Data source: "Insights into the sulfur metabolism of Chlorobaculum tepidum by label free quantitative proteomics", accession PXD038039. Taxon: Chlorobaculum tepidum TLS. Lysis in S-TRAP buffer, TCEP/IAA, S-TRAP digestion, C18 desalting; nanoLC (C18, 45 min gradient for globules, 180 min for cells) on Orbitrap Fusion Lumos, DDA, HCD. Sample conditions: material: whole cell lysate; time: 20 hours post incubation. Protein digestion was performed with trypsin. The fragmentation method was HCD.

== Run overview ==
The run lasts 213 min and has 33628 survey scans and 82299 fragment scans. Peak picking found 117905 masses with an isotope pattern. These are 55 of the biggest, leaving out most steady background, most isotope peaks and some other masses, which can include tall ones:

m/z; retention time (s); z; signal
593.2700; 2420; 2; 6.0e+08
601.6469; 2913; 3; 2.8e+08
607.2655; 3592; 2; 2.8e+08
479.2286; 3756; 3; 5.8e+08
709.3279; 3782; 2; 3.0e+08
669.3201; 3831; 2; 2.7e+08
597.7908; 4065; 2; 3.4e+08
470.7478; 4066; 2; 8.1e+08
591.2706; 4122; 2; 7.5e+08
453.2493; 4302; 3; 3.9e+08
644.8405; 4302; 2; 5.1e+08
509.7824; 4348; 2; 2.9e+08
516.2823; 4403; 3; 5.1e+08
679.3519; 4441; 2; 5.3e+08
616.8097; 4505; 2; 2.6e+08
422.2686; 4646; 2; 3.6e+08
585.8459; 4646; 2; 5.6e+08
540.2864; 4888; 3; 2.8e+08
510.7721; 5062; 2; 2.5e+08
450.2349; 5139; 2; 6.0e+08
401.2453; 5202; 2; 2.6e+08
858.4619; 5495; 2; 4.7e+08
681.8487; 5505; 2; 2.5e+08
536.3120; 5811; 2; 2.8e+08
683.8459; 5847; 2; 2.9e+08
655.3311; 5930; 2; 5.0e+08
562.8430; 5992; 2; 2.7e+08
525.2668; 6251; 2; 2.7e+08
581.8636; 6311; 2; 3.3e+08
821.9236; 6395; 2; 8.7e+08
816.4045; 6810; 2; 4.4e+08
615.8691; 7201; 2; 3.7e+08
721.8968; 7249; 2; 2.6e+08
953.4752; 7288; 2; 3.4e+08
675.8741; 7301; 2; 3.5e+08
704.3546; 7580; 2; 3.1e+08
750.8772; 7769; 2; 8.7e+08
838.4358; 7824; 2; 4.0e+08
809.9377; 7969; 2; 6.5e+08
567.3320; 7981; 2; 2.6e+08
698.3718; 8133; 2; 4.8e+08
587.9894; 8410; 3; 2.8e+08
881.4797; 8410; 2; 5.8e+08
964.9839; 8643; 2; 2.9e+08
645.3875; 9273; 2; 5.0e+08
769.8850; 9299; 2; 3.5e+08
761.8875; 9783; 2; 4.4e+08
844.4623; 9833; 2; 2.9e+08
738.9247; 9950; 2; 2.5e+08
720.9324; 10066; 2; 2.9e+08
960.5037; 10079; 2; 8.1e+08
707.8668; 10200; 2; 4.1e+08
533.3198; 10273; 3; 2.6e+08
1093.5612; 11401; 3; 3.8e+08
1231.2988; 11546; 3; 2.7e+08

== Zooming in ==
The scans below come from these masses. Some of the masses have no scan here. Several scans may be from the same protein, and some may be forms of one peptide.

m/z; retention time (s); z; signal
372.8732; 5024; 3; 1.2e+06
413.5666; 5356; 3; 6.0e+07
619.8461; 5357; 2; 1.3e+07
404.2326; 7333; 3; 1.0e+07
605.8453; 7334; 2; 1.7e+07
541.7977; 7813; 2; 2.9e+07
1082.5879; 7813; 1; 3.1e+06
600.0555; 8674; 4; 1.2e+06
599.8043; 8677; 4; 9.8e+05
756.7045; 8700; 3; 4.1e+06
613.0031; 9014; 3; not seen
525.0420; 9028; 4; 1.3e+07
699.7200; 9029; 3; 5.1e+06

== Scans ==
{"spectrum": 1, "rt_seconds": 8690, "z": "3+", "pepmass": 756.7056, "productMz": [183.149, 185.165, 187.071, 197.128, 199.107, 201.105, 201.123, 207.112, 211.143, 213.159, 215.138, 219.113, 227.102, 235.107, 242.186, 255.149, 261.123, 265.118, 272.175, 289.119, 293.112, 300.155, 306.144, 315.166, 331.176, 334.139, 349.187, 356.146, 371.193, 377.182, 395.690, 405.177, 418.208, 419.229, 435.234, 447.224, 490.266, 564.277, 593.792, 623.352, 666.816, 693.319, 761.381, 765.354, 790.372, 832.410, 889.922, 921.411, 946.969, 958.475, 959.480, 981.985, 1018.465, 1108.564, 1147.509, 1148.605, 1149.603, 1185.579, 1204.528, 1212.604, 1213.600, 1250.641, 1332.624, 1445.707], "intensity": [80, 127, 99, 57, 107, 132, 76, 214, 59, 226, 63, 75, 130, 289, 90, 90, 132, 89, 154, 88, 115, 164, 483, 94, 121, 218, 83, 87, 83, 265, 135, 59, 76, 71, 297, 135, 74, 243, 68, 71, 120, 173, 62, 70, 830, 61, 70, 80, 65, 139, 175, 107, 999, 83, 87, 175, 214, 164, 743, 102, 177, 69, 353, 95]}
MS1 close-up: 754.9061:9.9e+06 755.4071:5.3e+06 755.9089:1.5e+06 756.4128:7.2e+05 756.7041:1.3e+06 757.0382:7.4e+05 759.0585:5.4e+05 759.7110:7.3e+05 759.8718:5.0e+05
ID: AAYAIDAFLKGEPMPEEPYR 0.98
Source protein: Iron-sulfur cluster-binding protein, gltD family (CT2247, Q8KAB6)
Marked peaks: 187.071 is DA internal; 199.107 is EP-CO internal; 207.112 is AY-CO internal; 219.113 is AF internal; 227.102 is EP internal; 235.107 is AY internal; 242.186 is LK internal; 261.123 is PY internal; 300.155 is AID internal; 306.144 is b3; 315.166 is KGE internal; 334.139 is DAF internal; 349.187 is a4; 356.146 is PEE internal; 371.193 is AIDA internal; 377.182 is b4; 395.690 is y6++; 418.208 is y3-NH3; 419.229 is AYAI internal; 435.234 is y3; 447.224 is IDAF internal; 490.266 is b5; 564.277 is y4; 666.816 is y11++; 693.319 is y5; 790.372 is y6; 832.410 is y14++; 889.922 is y15++; 921.411 is y7; 981.985 is y17++; 1018.465 is y8; 1147.509 is y9; 1204.528 is y10; 1250.641 is b12; 1332.624 is y11; 1445.707 is y12

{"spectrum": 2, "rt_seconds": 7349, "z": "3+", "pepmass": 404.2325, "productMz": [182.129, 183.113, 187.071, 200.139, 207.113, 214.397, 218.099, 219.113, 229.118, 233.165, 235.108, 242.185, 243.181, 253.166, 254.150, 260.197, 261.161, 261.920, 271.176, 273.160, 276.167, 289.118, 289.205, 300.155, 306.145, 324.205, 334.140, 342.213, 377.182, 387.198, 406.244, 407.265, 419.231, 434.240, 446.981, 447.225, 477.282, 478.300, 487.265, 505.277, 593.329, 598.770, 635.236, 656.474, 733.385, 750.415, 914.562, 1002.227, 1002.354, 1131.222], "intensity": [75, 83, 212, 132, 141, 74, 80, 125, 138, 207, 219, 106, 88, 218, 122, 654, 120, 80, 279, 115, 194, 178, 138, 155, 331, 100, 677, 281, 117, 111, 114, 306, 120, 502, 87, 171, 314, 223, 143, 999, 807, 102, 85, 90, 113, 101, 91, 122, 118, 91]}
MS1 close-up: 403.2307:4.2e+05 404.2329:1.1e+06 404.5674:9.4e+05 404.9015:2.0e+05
ID: KAAYAIDAFLK 0.99
Source protein: Iron-sulfur cluster-binding protein, gltD family (CT2247, Q8KAB6)
Marked peaks: 182.129 is b2-H2O; 183.113 is b2-NH3; 187.071 is DA internal; 200.139 is b2; 207.113 is AY-CO internal; 219.113 is AF internal; 229.118 is ID internal; 233.165 is FL-CO internal; 235.108 is AY internal; 242.185 is y2-H2O; 243.181 is a3; 253.166 is b3-H2O; 254.150 is b3-NH3; 260.197 is y2; 261.161 is FL internal; 271.176 is b3; 300.155 is AID internal; 306.145 is AAY internal; 334.140 is DAF internal; 377.182 is AAYA internal; 406.244 is a4; 407.265 is y3; 419.231 is AYAI internal; 434.240 is b4; 447.225 is IDAF internal; 477.282 is a5; 478.300 is y4; 487.265 is b5-H2O; 505.277 is b5; 593.329 is y5; 733.385 is b7

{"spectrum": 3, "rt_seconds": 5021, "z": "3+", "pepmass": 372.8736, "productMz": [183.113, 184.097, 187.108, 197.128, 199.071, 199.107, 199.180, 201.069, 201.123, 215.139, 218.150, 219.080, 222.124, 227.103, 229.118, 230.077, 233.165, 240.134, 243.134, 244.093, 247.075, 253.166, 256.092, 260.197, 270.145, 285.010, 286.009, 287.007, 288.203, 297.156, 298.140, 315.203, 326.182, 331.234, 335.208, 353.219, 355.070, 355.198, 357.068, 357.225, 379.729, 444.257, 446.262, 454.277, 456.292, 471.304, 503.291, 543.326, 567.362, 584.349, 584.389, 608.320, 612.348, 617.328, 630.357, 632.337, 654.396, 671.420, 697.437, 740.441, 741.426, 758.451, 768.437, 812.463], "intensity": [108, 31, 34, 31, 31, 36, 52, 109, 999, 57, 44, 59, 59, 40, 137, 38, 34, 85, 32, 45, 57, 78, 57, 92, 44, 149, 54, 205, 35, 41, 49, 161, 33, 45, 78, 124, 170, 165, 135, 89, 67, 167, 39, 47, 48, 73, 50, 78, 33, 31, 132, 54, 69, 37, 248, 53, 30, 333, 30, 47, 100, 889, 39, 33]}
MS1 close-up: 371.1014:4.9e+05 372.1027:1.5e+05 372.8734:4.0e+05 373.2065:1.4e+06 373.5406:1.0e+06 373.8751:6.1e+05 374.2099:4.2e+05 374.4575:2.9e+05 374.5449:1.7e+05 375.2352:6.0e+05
ID: (pyro)-EKLFGGGDALK 0.35; or something unlisted 0.65
Source protein: Iron-sulfur cluster-binding protein, gltD family (CT2247, Q8KAB6), if the peptide is right
Marked peaks: 222.124 is b2-H2O; 240.134 is b2; 260.197 is y2; 331.234 is y3; 335.208 is b3-H2O; 353.219 is b3; 446.262 is y4; 617.328 is y7

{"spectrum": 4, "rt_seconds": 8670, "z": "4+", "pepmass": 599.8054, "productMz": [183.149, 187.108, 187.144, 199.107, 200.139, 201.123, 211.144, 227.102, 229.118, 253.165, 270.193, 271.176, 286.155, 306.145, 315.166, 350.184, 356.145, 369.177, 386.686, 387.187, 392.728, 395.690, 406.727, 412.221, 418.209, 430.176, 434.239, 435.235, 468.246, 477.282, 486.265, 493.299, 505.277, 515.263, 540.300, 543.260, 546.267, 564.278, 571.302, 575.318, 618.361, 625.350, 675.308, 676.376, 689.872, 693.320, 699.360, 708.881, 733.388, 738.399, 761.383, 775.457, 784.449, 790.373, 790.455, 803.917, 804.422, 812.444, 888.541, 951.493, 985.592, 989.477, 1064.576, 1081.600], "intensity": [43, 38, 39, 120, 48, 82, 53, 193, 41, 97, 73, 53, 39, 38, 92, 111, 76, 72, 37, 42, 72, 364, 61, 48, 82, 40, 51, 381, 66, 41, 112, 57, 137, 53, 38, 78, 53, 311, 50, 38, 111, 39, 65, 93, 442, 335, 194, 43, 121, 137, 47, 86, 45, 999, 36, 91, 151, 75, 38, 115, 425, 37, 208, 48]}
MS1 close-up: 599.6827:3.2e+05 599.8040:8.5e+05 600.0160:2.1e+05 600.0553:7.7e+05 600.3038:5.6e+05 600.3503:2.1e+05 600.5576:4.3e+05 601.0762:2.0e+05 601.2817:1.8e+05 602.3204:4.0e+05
Against scan 1, the neutral mass is about 128.10 Da heavier. Shared peaks include that scan's y3, y4, y5, y6 and y6++. Shifted by that mass: scan 1's b3 to 434.239 (b4 here), b4 to 505.277 (b5 here), b5 to 618.361 (b6 here).
ID: KAAYAIDAFLKGEPMPEEPYR 0.99
Source protein: Iron-sulfur cluster-binding protein, gltD family (CT2247, Q8KAB6)
Marked peaks: 199.107 is EP-CO internal; 200.139 is b2; 201.123 is ID-CO internal; 227.102 is EP internal; 229.118 is ID internal; 253.165 is b3-H2O; 271.176 is b3; 306.145 is AAY internal; 315.166 is KGE internal; 356.145 is PEE internal; 386.686 is y6-H2O++; 395.690 is y6++; 412.221 is KGEP internal; 418.209 is y3-NH3; 434.239 is b4; 435.235 is y3; 477.282 is a5; 505.277 is b5; 546.267 is y4-H2O; 564.278 is y4; 618.361 is b6; 625.350 is b12++; 675.308 is y5-H2O; 689.872 is b13++; 693.320 is y5; 733.388 is b7; 738.399 is b14++; 790.373 is y6; 803.917 is b15++; 804.422 is b8; 951.493 is b9; 1064.576 is b10
Further peaks fit a co-eluting peptide: LRPGM(ox)QIPLSELVTVK (3+), giving 270.193 is b2; 571.302 is b5; 699.360 is b6; 775.457 is y7; 812.444 is b7; 888.541 is y8; 985.592 is y9

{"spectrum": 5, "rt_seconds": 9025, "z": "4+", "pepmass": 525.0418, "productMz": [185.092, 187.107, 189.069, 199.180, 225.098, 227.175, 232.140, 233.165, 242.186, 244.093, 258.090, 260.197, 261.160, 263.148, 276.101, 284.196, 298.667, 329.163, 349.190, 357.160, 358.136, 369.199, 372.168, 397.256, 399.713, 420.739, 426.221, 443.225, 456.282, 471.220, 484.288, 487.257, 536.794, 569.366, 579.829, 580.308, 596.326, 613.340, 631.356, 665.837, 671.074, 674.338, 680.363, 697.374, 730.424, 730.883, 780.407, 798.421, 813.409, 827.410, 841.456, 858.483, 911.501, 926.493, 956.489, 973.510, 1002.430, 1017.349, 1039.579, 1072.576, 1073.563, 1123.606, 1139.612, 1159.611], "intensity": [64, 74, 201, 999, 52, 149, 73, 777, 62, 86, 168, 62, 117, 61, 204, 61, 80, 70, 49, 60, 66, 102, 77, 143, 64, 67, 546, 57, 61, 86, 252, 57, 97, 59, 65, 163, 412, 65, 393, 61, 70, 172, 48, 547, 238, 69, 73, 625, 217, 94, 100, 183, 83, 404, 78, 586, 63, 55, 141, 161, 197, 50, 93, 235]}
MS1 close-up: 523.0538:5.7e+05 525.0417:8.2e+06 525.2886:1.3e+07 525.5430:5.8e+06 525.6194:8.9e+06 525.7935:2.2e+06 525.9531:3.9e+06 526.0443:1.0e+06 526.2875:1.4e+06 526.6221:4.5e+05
ID: LFGGGDALKVDLITTAVGHGR 0.99
Source protein: Iron-sulfur cluster-binding protein, gltD family (CT2247, Q8KAB6)
Marked peaks: 232.140 is y2; 233.165 is a2; 244.093 is GDA internal; 261.160 is b2; 263.148 is y5++; 298.667 is y6++; 349.190 is y7++; 369.199 is y3; 399.713 is y8++; 426.221 is y4; 456.282 is LKVD internal; 596.326 is y6; 697.374 is y7; 780.407 is y8-H2O; 798.421 is y8; 841.456 is b9-H2O; 911.501 is y9; 1073.563 is b11; 1139.612 is y11
Further peaks fit a co-eluting peptide: LIGMSVDQVFSHIK (3+), giving 227.175 is b2; 260.197 is y2; 284.196 is b3; 397.256 is y3; 484.288 is y4; 631.356 is y5; 730.424 is y6; 858.483 is y7; 973.510 is y8; 1072.576 is y9; 1159.611 is y10

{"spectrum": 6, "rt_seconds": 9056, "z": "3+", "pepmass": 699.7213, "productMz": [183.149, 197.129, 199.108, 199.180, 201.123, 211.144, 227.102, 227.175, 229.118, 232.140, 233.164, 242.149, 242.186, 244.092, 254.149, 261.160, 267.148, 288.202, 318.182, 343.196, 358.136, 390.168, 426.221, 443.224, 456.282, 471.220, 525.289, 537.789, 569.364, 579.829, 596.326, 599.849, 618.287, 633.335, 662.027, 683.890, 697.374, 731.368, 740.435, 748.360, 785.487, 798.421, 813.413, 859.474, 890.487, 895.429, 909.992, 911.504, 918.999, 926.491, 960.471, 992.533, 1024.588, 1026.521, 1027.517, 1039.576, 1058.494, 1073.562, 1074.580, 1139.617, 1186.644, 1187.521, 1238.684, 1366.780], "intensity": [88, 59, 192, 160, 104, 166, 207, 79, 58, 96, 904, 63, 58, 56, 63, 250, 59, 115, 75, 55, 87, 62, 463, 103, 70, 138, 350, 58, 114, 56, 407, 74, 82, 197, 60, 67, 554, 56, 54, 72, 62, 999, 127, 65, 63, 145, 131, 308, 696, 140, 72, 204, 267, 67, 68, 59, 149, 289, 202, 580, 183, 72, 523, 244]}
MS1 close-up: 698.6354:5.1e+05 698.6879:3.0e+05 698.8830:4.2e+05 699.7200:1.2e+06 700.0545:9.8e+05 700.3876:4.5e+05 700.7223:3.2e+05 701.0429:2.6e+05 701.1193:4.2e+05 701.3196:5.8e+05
Same neutral mass as scan 5, in a different charge state. The peaks in common include scan 5's b11, y2, y4, y6, y7, y8, y9 and y11.
ID: LFGGGDALKVDLITTAVGHGR 0.99
Source protein: Iron-sulfur cluster-binding protein, gltD family (CT2247, Q8KAB6)
Marked peaks: 199.180 is LI-CO internal; 201.123 is DL-CO internal; 227.175 is LI internal; 229.118 is DL internal; 232.140 is y2; 233.164 is a2; 242.186 is LK internal; 244.092 is GDA internal; 261.160 is b2; 318.182 is b3; 343.196 is KVD internal; 426.221 is y4; 456.282 is LKVD internal; 525.289 is y5; 596.326 is y6; 618.287 is b7; 662.027 is y20+++; 683.890 is y13++; 697.374 is y7; 731.368 is b8; 740.435 is y14++; 798.421 is y8; 859.474 is b9; 890.487 is y18++; 909.992 is y19-H2O++; 911.504 is y9; 918.999 is y19++; 992.533 is y20++; 1024.588 is y10; 1073.562 is b11; 1139.617 is y11; 1186.644 is b12; 1238.684 is y12; 1366.780 is y13

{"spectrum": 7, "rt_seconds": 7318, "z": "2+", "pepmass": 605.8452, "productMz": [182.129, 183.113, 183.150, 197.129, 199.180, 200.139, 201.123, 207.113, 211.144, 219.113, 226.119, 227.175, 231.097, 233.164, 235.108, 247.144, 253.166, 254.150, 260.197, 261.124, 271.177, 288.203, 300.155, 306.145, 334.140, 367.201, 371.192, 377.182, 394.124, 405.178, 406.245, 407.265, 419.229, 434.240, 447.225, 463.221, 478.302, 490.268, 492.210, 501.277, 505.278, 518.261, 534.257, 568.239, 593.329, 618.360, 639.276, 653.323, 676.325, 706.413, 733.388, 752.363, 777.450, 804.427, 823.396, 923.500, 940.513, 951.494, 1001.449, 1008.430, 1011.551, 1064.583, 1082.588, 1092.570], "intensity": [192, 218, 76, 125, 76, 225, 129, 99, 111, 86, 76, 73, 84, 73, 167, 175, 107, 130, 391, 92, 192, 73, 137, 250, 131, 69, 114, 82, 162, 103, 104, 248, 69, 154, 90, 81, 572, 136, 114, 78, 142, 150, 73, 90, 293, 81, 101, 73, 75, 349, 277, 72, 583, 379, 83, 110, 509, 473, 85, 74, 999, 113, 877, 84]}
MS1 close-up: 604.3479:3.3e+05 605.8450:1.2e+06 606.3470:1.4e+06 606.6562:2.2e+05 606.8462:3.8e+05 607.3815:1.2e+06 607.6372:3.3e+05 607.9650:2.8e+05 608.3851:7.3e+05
The same neutral mass as scan 2, in a different charge state. Shared peaks include that scan's b3, b4, b5, b7, y2, y3, y4 and y5.
ID: KAAYAIDAFLK 0.99
Source protein: Iron-sulfur cluster-binding protein, gltD family (CT2247, Q8KAB6)
Marked peaks: 182.129 is b2-H2O; 183.113 is b2-NH3; 200.139 is b2; 207.113 is AY-CO internal; 219.113 is AF internal; 235.108 is AY internal; 253.166 is b3-H2O; 254.150 is b3-NH3; 260.197 is y2; 271.177 is b3; 300.155 is AID internal; 306.145 is AAY internal; 334.140 is DAF internal; 367.201 is b7++; 371.192 is AIDA internal; 377.182 is AAYA internal; 406.245 is a4; 407.265 is y3; 419.229 is AYAI internal; 434.240 is b4; 447.225 is IDAF internal; 463.221 is YAID internal; 478.302 is y4; 505.278 is b5; 593.329 is y5; 618.360 is b6; 706.413 is y6; 733.388 is b7; 777.450 is y7; 804.427 is b8; 923.500 is a9; 940.513 is y8; 951.494 is b9; 1011.551 is y9; 1064.583 is b10; 1082.588 is y10

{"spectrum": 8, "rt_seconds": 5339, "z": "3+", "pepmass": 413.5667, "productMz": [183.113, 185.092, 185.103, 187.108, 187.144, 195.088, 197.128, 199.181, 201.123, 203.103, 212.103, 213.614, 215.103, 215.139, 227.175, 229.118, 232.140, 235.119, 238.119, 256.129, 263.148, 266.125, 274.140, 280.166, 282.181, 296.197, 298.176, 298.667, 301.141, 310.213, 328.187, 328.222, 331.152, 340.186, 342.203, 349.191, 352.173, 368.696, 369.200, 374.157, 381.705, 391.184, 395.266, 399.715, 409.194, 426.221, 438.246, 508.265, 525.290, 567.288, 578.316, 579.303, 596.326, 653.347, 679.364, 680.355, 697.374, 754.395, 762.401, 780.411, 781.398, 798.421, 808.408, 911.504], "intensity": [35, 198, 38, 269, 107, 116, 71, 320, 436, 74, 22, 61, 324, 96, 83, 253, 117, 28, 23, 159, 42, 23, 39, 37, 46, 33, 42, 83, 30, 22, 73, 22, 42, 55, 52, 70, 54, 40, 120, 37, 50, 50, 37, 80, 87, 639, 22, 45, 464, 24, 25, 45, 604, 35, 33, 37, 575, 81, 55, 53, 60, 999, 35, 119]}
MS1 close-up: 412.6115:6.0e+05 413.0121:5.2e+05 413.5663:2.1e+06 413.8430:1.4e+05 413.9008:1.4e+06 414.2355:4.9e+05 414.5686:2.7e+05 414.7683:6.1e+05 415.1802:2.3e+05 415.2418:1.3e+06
Relative to scan 5, this peptide measures about 858.46 Da lighter. Recurring here: scan 5's y5++, y6, y6++, y7, y7++, y8, y8++ and y9. Moved by the same mass: that scan's b11 to 215.103 (b2 here).
ID: VDLITTAVGHGR 0.99
Source protein: Iron-sulfur cluster-binding protein, gltD family (CT2247, Q8KAB6)
Marked peaks: 185.092 is TT-H2O internal; 185.103 is y3++; 187.108 is a2; 187.144 is IT-CO internal; 195.088 is GH internal; 197.128 is IT-H2O internal; 199.181 is LI-CO internal; 201.123 is DL-CO internal; 203.103 is TT internal; 213.614 is y4++; 215.103 is b2; 215.139 is IT internal; 227.175 is LI internal; 229.118 is DL internal; 232.140 is y2; 256.129 is TTA-H2O internal; 263.148 is y5++; 274.140 is TTA internal; 298.667 is y6++; 310.213 is LIT-H2O internal; 328.187 is b3; 328.222 is LIT internal; 340.186 is y7-H2O++; 342.203 is y10+++; 349.191 is y7++; 352.173 is y3-NH3; 369.200 is y3; 399.715 is y8++; 409.194 is y4-NH3; 426.221 is y4; 508.265 is y5-NH3; 525.290 is y5; 579.303 is y6-NH3; 596.326 is y6; 679.364 is y7-H2O; 697.374 is y7; 780.411 is y8-H2O; 781.398 is y8-NH3; 798.421 is y8; 911.504 is y9

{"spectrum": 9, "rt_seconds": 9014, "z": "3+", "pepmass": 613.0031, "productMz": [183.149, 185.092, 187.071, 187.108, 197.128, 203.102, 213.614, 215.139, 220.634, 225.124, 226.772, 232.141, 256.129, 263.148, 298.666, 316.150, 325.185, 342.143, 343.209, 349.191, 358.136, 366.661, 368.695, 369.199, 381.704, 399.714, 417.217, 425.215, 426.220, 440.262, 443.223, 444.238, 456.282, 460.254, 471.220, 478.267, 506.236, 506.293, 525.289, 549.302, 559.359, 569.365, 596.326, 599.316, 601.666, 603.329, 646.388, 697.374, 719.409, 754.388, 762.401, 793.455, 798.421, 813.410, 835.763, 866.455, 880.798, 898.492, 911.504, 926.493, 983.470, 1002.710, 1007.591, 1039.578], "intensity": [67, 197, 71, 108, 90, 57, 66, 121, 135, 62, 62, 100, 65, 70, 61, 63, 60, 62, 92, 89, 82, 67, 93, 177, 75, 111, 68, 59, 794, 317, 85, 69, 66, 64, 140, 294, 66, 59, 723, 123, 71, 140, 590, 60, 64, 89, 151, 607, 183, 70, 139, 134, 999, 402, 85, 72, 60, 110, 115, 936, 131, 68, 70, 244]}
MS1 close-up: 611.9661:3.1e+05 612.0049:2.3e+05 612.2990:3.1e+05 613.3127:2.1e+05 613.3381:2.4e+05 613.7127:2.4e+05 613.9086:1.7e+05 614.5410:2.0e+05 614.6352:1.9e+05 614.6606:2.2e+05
Relative to scan 5, this peptide measures about 260.15 Da lighter. Shared peaks include scan 5's y5++, y6, y6++, y7, y7++, y8, y8++ and y9. Shifted by that mass: that scan's b11 to 813.410 (b9 here).
ID: GGGDALKVDLITTAVGHGR 0.99
Source protein: Iron-sulfur cluster-binding protein, gltD family (CT2247, Q8KAB6)
Marked peaks: 185.092 is TT-H2O internal; 187.071 is DA internal; 197.128 is IT-H2O internal; 203.102 is TT internal; 213.614 is y4++; 215.139 is IT internal; 232.141 is y2; 263.148 is y5++; 298.666 is y6++; 349.191 is y7++; 358.136 is b5; 369.199 is y3; 399.714 is y8++; 426.220 is y4; 443.223 is a6; 456.282 is LKVD internal; 471.220 is b6; 525.289 is y5; 596.326 is y6; 599.316 is b7; 697.374 is y7; 798.421 is y8; 813.410 is b9; 911.504 is y9; 926.493 is b10; 1039.578 is b11

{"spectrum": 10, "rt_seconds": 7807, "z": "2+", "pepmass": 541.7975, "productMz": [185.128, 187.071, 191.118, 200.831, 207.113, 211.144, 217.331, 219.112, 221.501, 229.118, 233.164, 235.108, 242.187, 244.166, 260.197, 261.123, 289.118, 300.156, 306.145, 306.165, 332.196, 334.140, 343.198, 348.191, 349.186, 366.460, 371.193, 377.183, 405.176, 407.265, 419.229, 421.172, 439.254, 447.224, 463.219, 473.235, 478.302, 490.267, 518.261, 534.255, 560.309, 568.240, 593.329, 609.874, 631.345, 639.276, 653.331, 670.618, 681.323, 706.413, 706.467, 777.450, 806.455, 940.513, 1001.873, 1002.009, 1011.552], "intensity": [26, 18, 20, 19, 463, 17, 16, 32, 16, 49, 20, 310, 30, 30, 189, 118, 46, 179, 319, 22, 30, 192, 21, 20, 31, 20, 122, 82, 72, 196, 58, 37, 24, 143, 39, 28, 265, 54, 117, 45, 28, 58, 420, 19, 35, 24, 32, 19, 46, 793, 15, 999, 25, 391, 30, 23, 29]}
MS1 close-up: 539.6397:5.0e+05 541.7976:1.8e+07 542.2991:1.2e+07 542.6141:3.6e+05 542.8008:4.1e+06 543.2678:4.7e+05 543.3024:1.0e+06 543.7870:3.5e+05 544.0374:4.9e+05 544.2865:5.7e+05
Relative to scan 2, this peptide measures about 128.10 Da lighter. The peaks in common include that scan's y2, y3, y4 and y5. Moved by the same mass: that scan's b4 to 306.145 (b3 here), b5 to 377.183 (b4 here).
ID: AAYAIDAFLK 0.99
Source protein: Iron-sulfur cluster-binding protein, gltD family (CT2247, Q8KAB6)
Marked peaks: 185.128 is AI internal; 187.071 is DA internal; 191.118 is AF-CO internal; 207.113 is AY-CO internal; 219.112 is AF internal; 229.118 is ID internal; 235.108 is AY internal; 242.187 is y2-H2O; 260.197 is y2; 300.156 is AID internal; 306.145 is b3; 332.196 is AFL internal; 334.140 is DAF internal; 348.191 is YAI internal; 349.186 is a4; 371.193 is AIDA internal; 377.183 is b4; 407.265 is y3; 419.229 is AYAI internal; 447.224 is IDAF internal; 463.219 is YAID internal; 478.302 is y4; 490.267 is b5; 593.329 is y5; 706.413 is y6; 777.450 is y7; 940.513 is y8; 1011.552 is y9

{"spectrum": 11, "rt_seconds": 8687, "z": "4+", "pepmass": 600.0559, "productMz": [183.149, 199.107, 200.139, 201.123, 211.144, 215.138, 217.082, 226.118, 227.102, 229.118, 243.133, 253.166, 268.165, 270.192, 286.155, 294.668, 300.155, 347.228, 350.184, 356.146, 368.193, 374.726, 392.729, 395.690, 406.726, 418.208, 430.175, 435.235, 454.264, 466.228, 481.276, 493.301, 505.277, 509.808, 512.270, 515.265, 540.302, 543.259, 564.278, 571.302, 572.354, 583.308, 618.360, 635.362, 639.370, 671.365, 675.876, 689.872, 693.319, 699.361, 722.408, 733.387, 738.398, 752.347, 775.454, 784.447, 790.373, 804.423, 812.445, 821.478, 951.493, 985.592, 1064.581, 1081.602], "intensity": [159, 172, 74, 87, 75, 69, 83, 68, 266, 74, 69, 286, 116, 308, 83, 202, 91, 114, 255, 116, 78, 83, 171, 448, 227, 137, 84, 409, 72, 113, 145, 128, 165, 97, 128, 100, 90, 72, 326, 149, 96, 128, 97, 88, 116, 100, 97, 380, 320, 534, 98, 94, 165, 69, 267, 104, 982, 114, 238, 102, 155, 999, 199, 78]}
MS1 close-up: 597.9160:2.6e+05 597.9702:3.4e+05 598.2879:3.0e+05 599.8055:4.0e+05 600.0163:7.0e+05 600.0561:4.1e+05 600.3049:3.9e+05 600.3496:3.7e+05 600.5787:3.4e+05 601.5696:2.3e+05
ID: KAAYAIDAFLKGEPMPEEPYR selected as M+1 0.99
Source protein: Iron-sulfur cluster-binding protein, gltD family (CT2247, Q8KAB6)
Marked peaks: 200.139 is b2; 253.166 is b3-H2O; 300.155 is AID internal; 356.146 is PEE internal; 395.690 is y6++; 418.208 is y3-NH3; 435.235 is y3; 505.277 is b5; 564.278 is y4; 618.360 is b6; 689.872 is b13++; 693.319 is y5; 733.387 is b7; 738.398 is b14++; 790.373 is y6; 804.423 is b8; 951.493 is b9; 1064.581 is b10

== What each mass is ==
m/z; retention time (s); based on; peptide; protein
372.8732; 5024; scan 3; (pyro)-EKLFGGGDALK (only a guess); Iron-sulfur cluster-binding protein, gltD family (Q8KAB6), if the peptide is right
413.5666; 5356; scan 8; VDLITTAVGHGR; Iron-sulfur cluster-binding protein, gltD family (Q8KAB6)
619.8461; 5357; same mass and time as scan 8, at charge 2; VDLITTAVGHGR; Iron-sulfur cluster-binding protein, gltD family (Q8KAB6)
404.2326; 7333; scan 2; KAAYAIDAFLK; Iron-sulfur cluster-binding protein, gltD family (Q8KAB6)
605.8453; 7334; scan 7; KAAYAIDAFLK; Iron-sulfur cluster-binding protein, gltD family (Q8KAB6)
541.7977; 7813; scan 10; AAYAIDAFLK; Iron-sulfur cluster-binding protein, gltD family (Q8KAB6)
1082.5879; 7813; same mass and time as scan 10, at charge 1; AAYAIDAFLK; Iron-sulfur cluster-binding protein, gltD family (Q8KAB6)
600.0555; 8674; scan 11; KAAYAIDAFLKGEPMPEEPYR selected as M+1; Iron-sulfur cluster-binding protein, gltD family (Q8KAB6)
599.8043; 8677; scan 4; KAAYAIDAFLKGEPMPEEPYR; Iron-sulfur cluster-binding protein, gltD family (Q8KAB6)
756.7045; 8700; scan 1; AAYAIDAFLKGEPMPEEPYR; Iron-sulfur cluster-binding protein, gltD family (Q8KAB6)
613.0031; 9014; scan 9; GGGDALKVDLITTAVGHGR; Iron-sulfur cluster-binding protein, gltD family (Q8KAB6)
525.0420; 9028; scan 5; LFGGGDALKVDLITTAVGHGR; Iron-sulfur cluster-binding protein, gltD family (Q8KAB6)
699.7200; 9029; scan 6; LFGGGDALKVDLITTAVGHGR; Iron-sulfur cluster-binding protein, gltD family (Q8KAB6)

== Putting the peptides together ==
- Scans 1, 2, 4, 5, 6, 7, 8, 9, 10 and 11: 7 peptides of Iron-sulfur cluster-binding protein, gltD family (CT2247, Q8KAB6). These scans cover residues 421-462 of its 577 residues. Scan 3 may belong here too.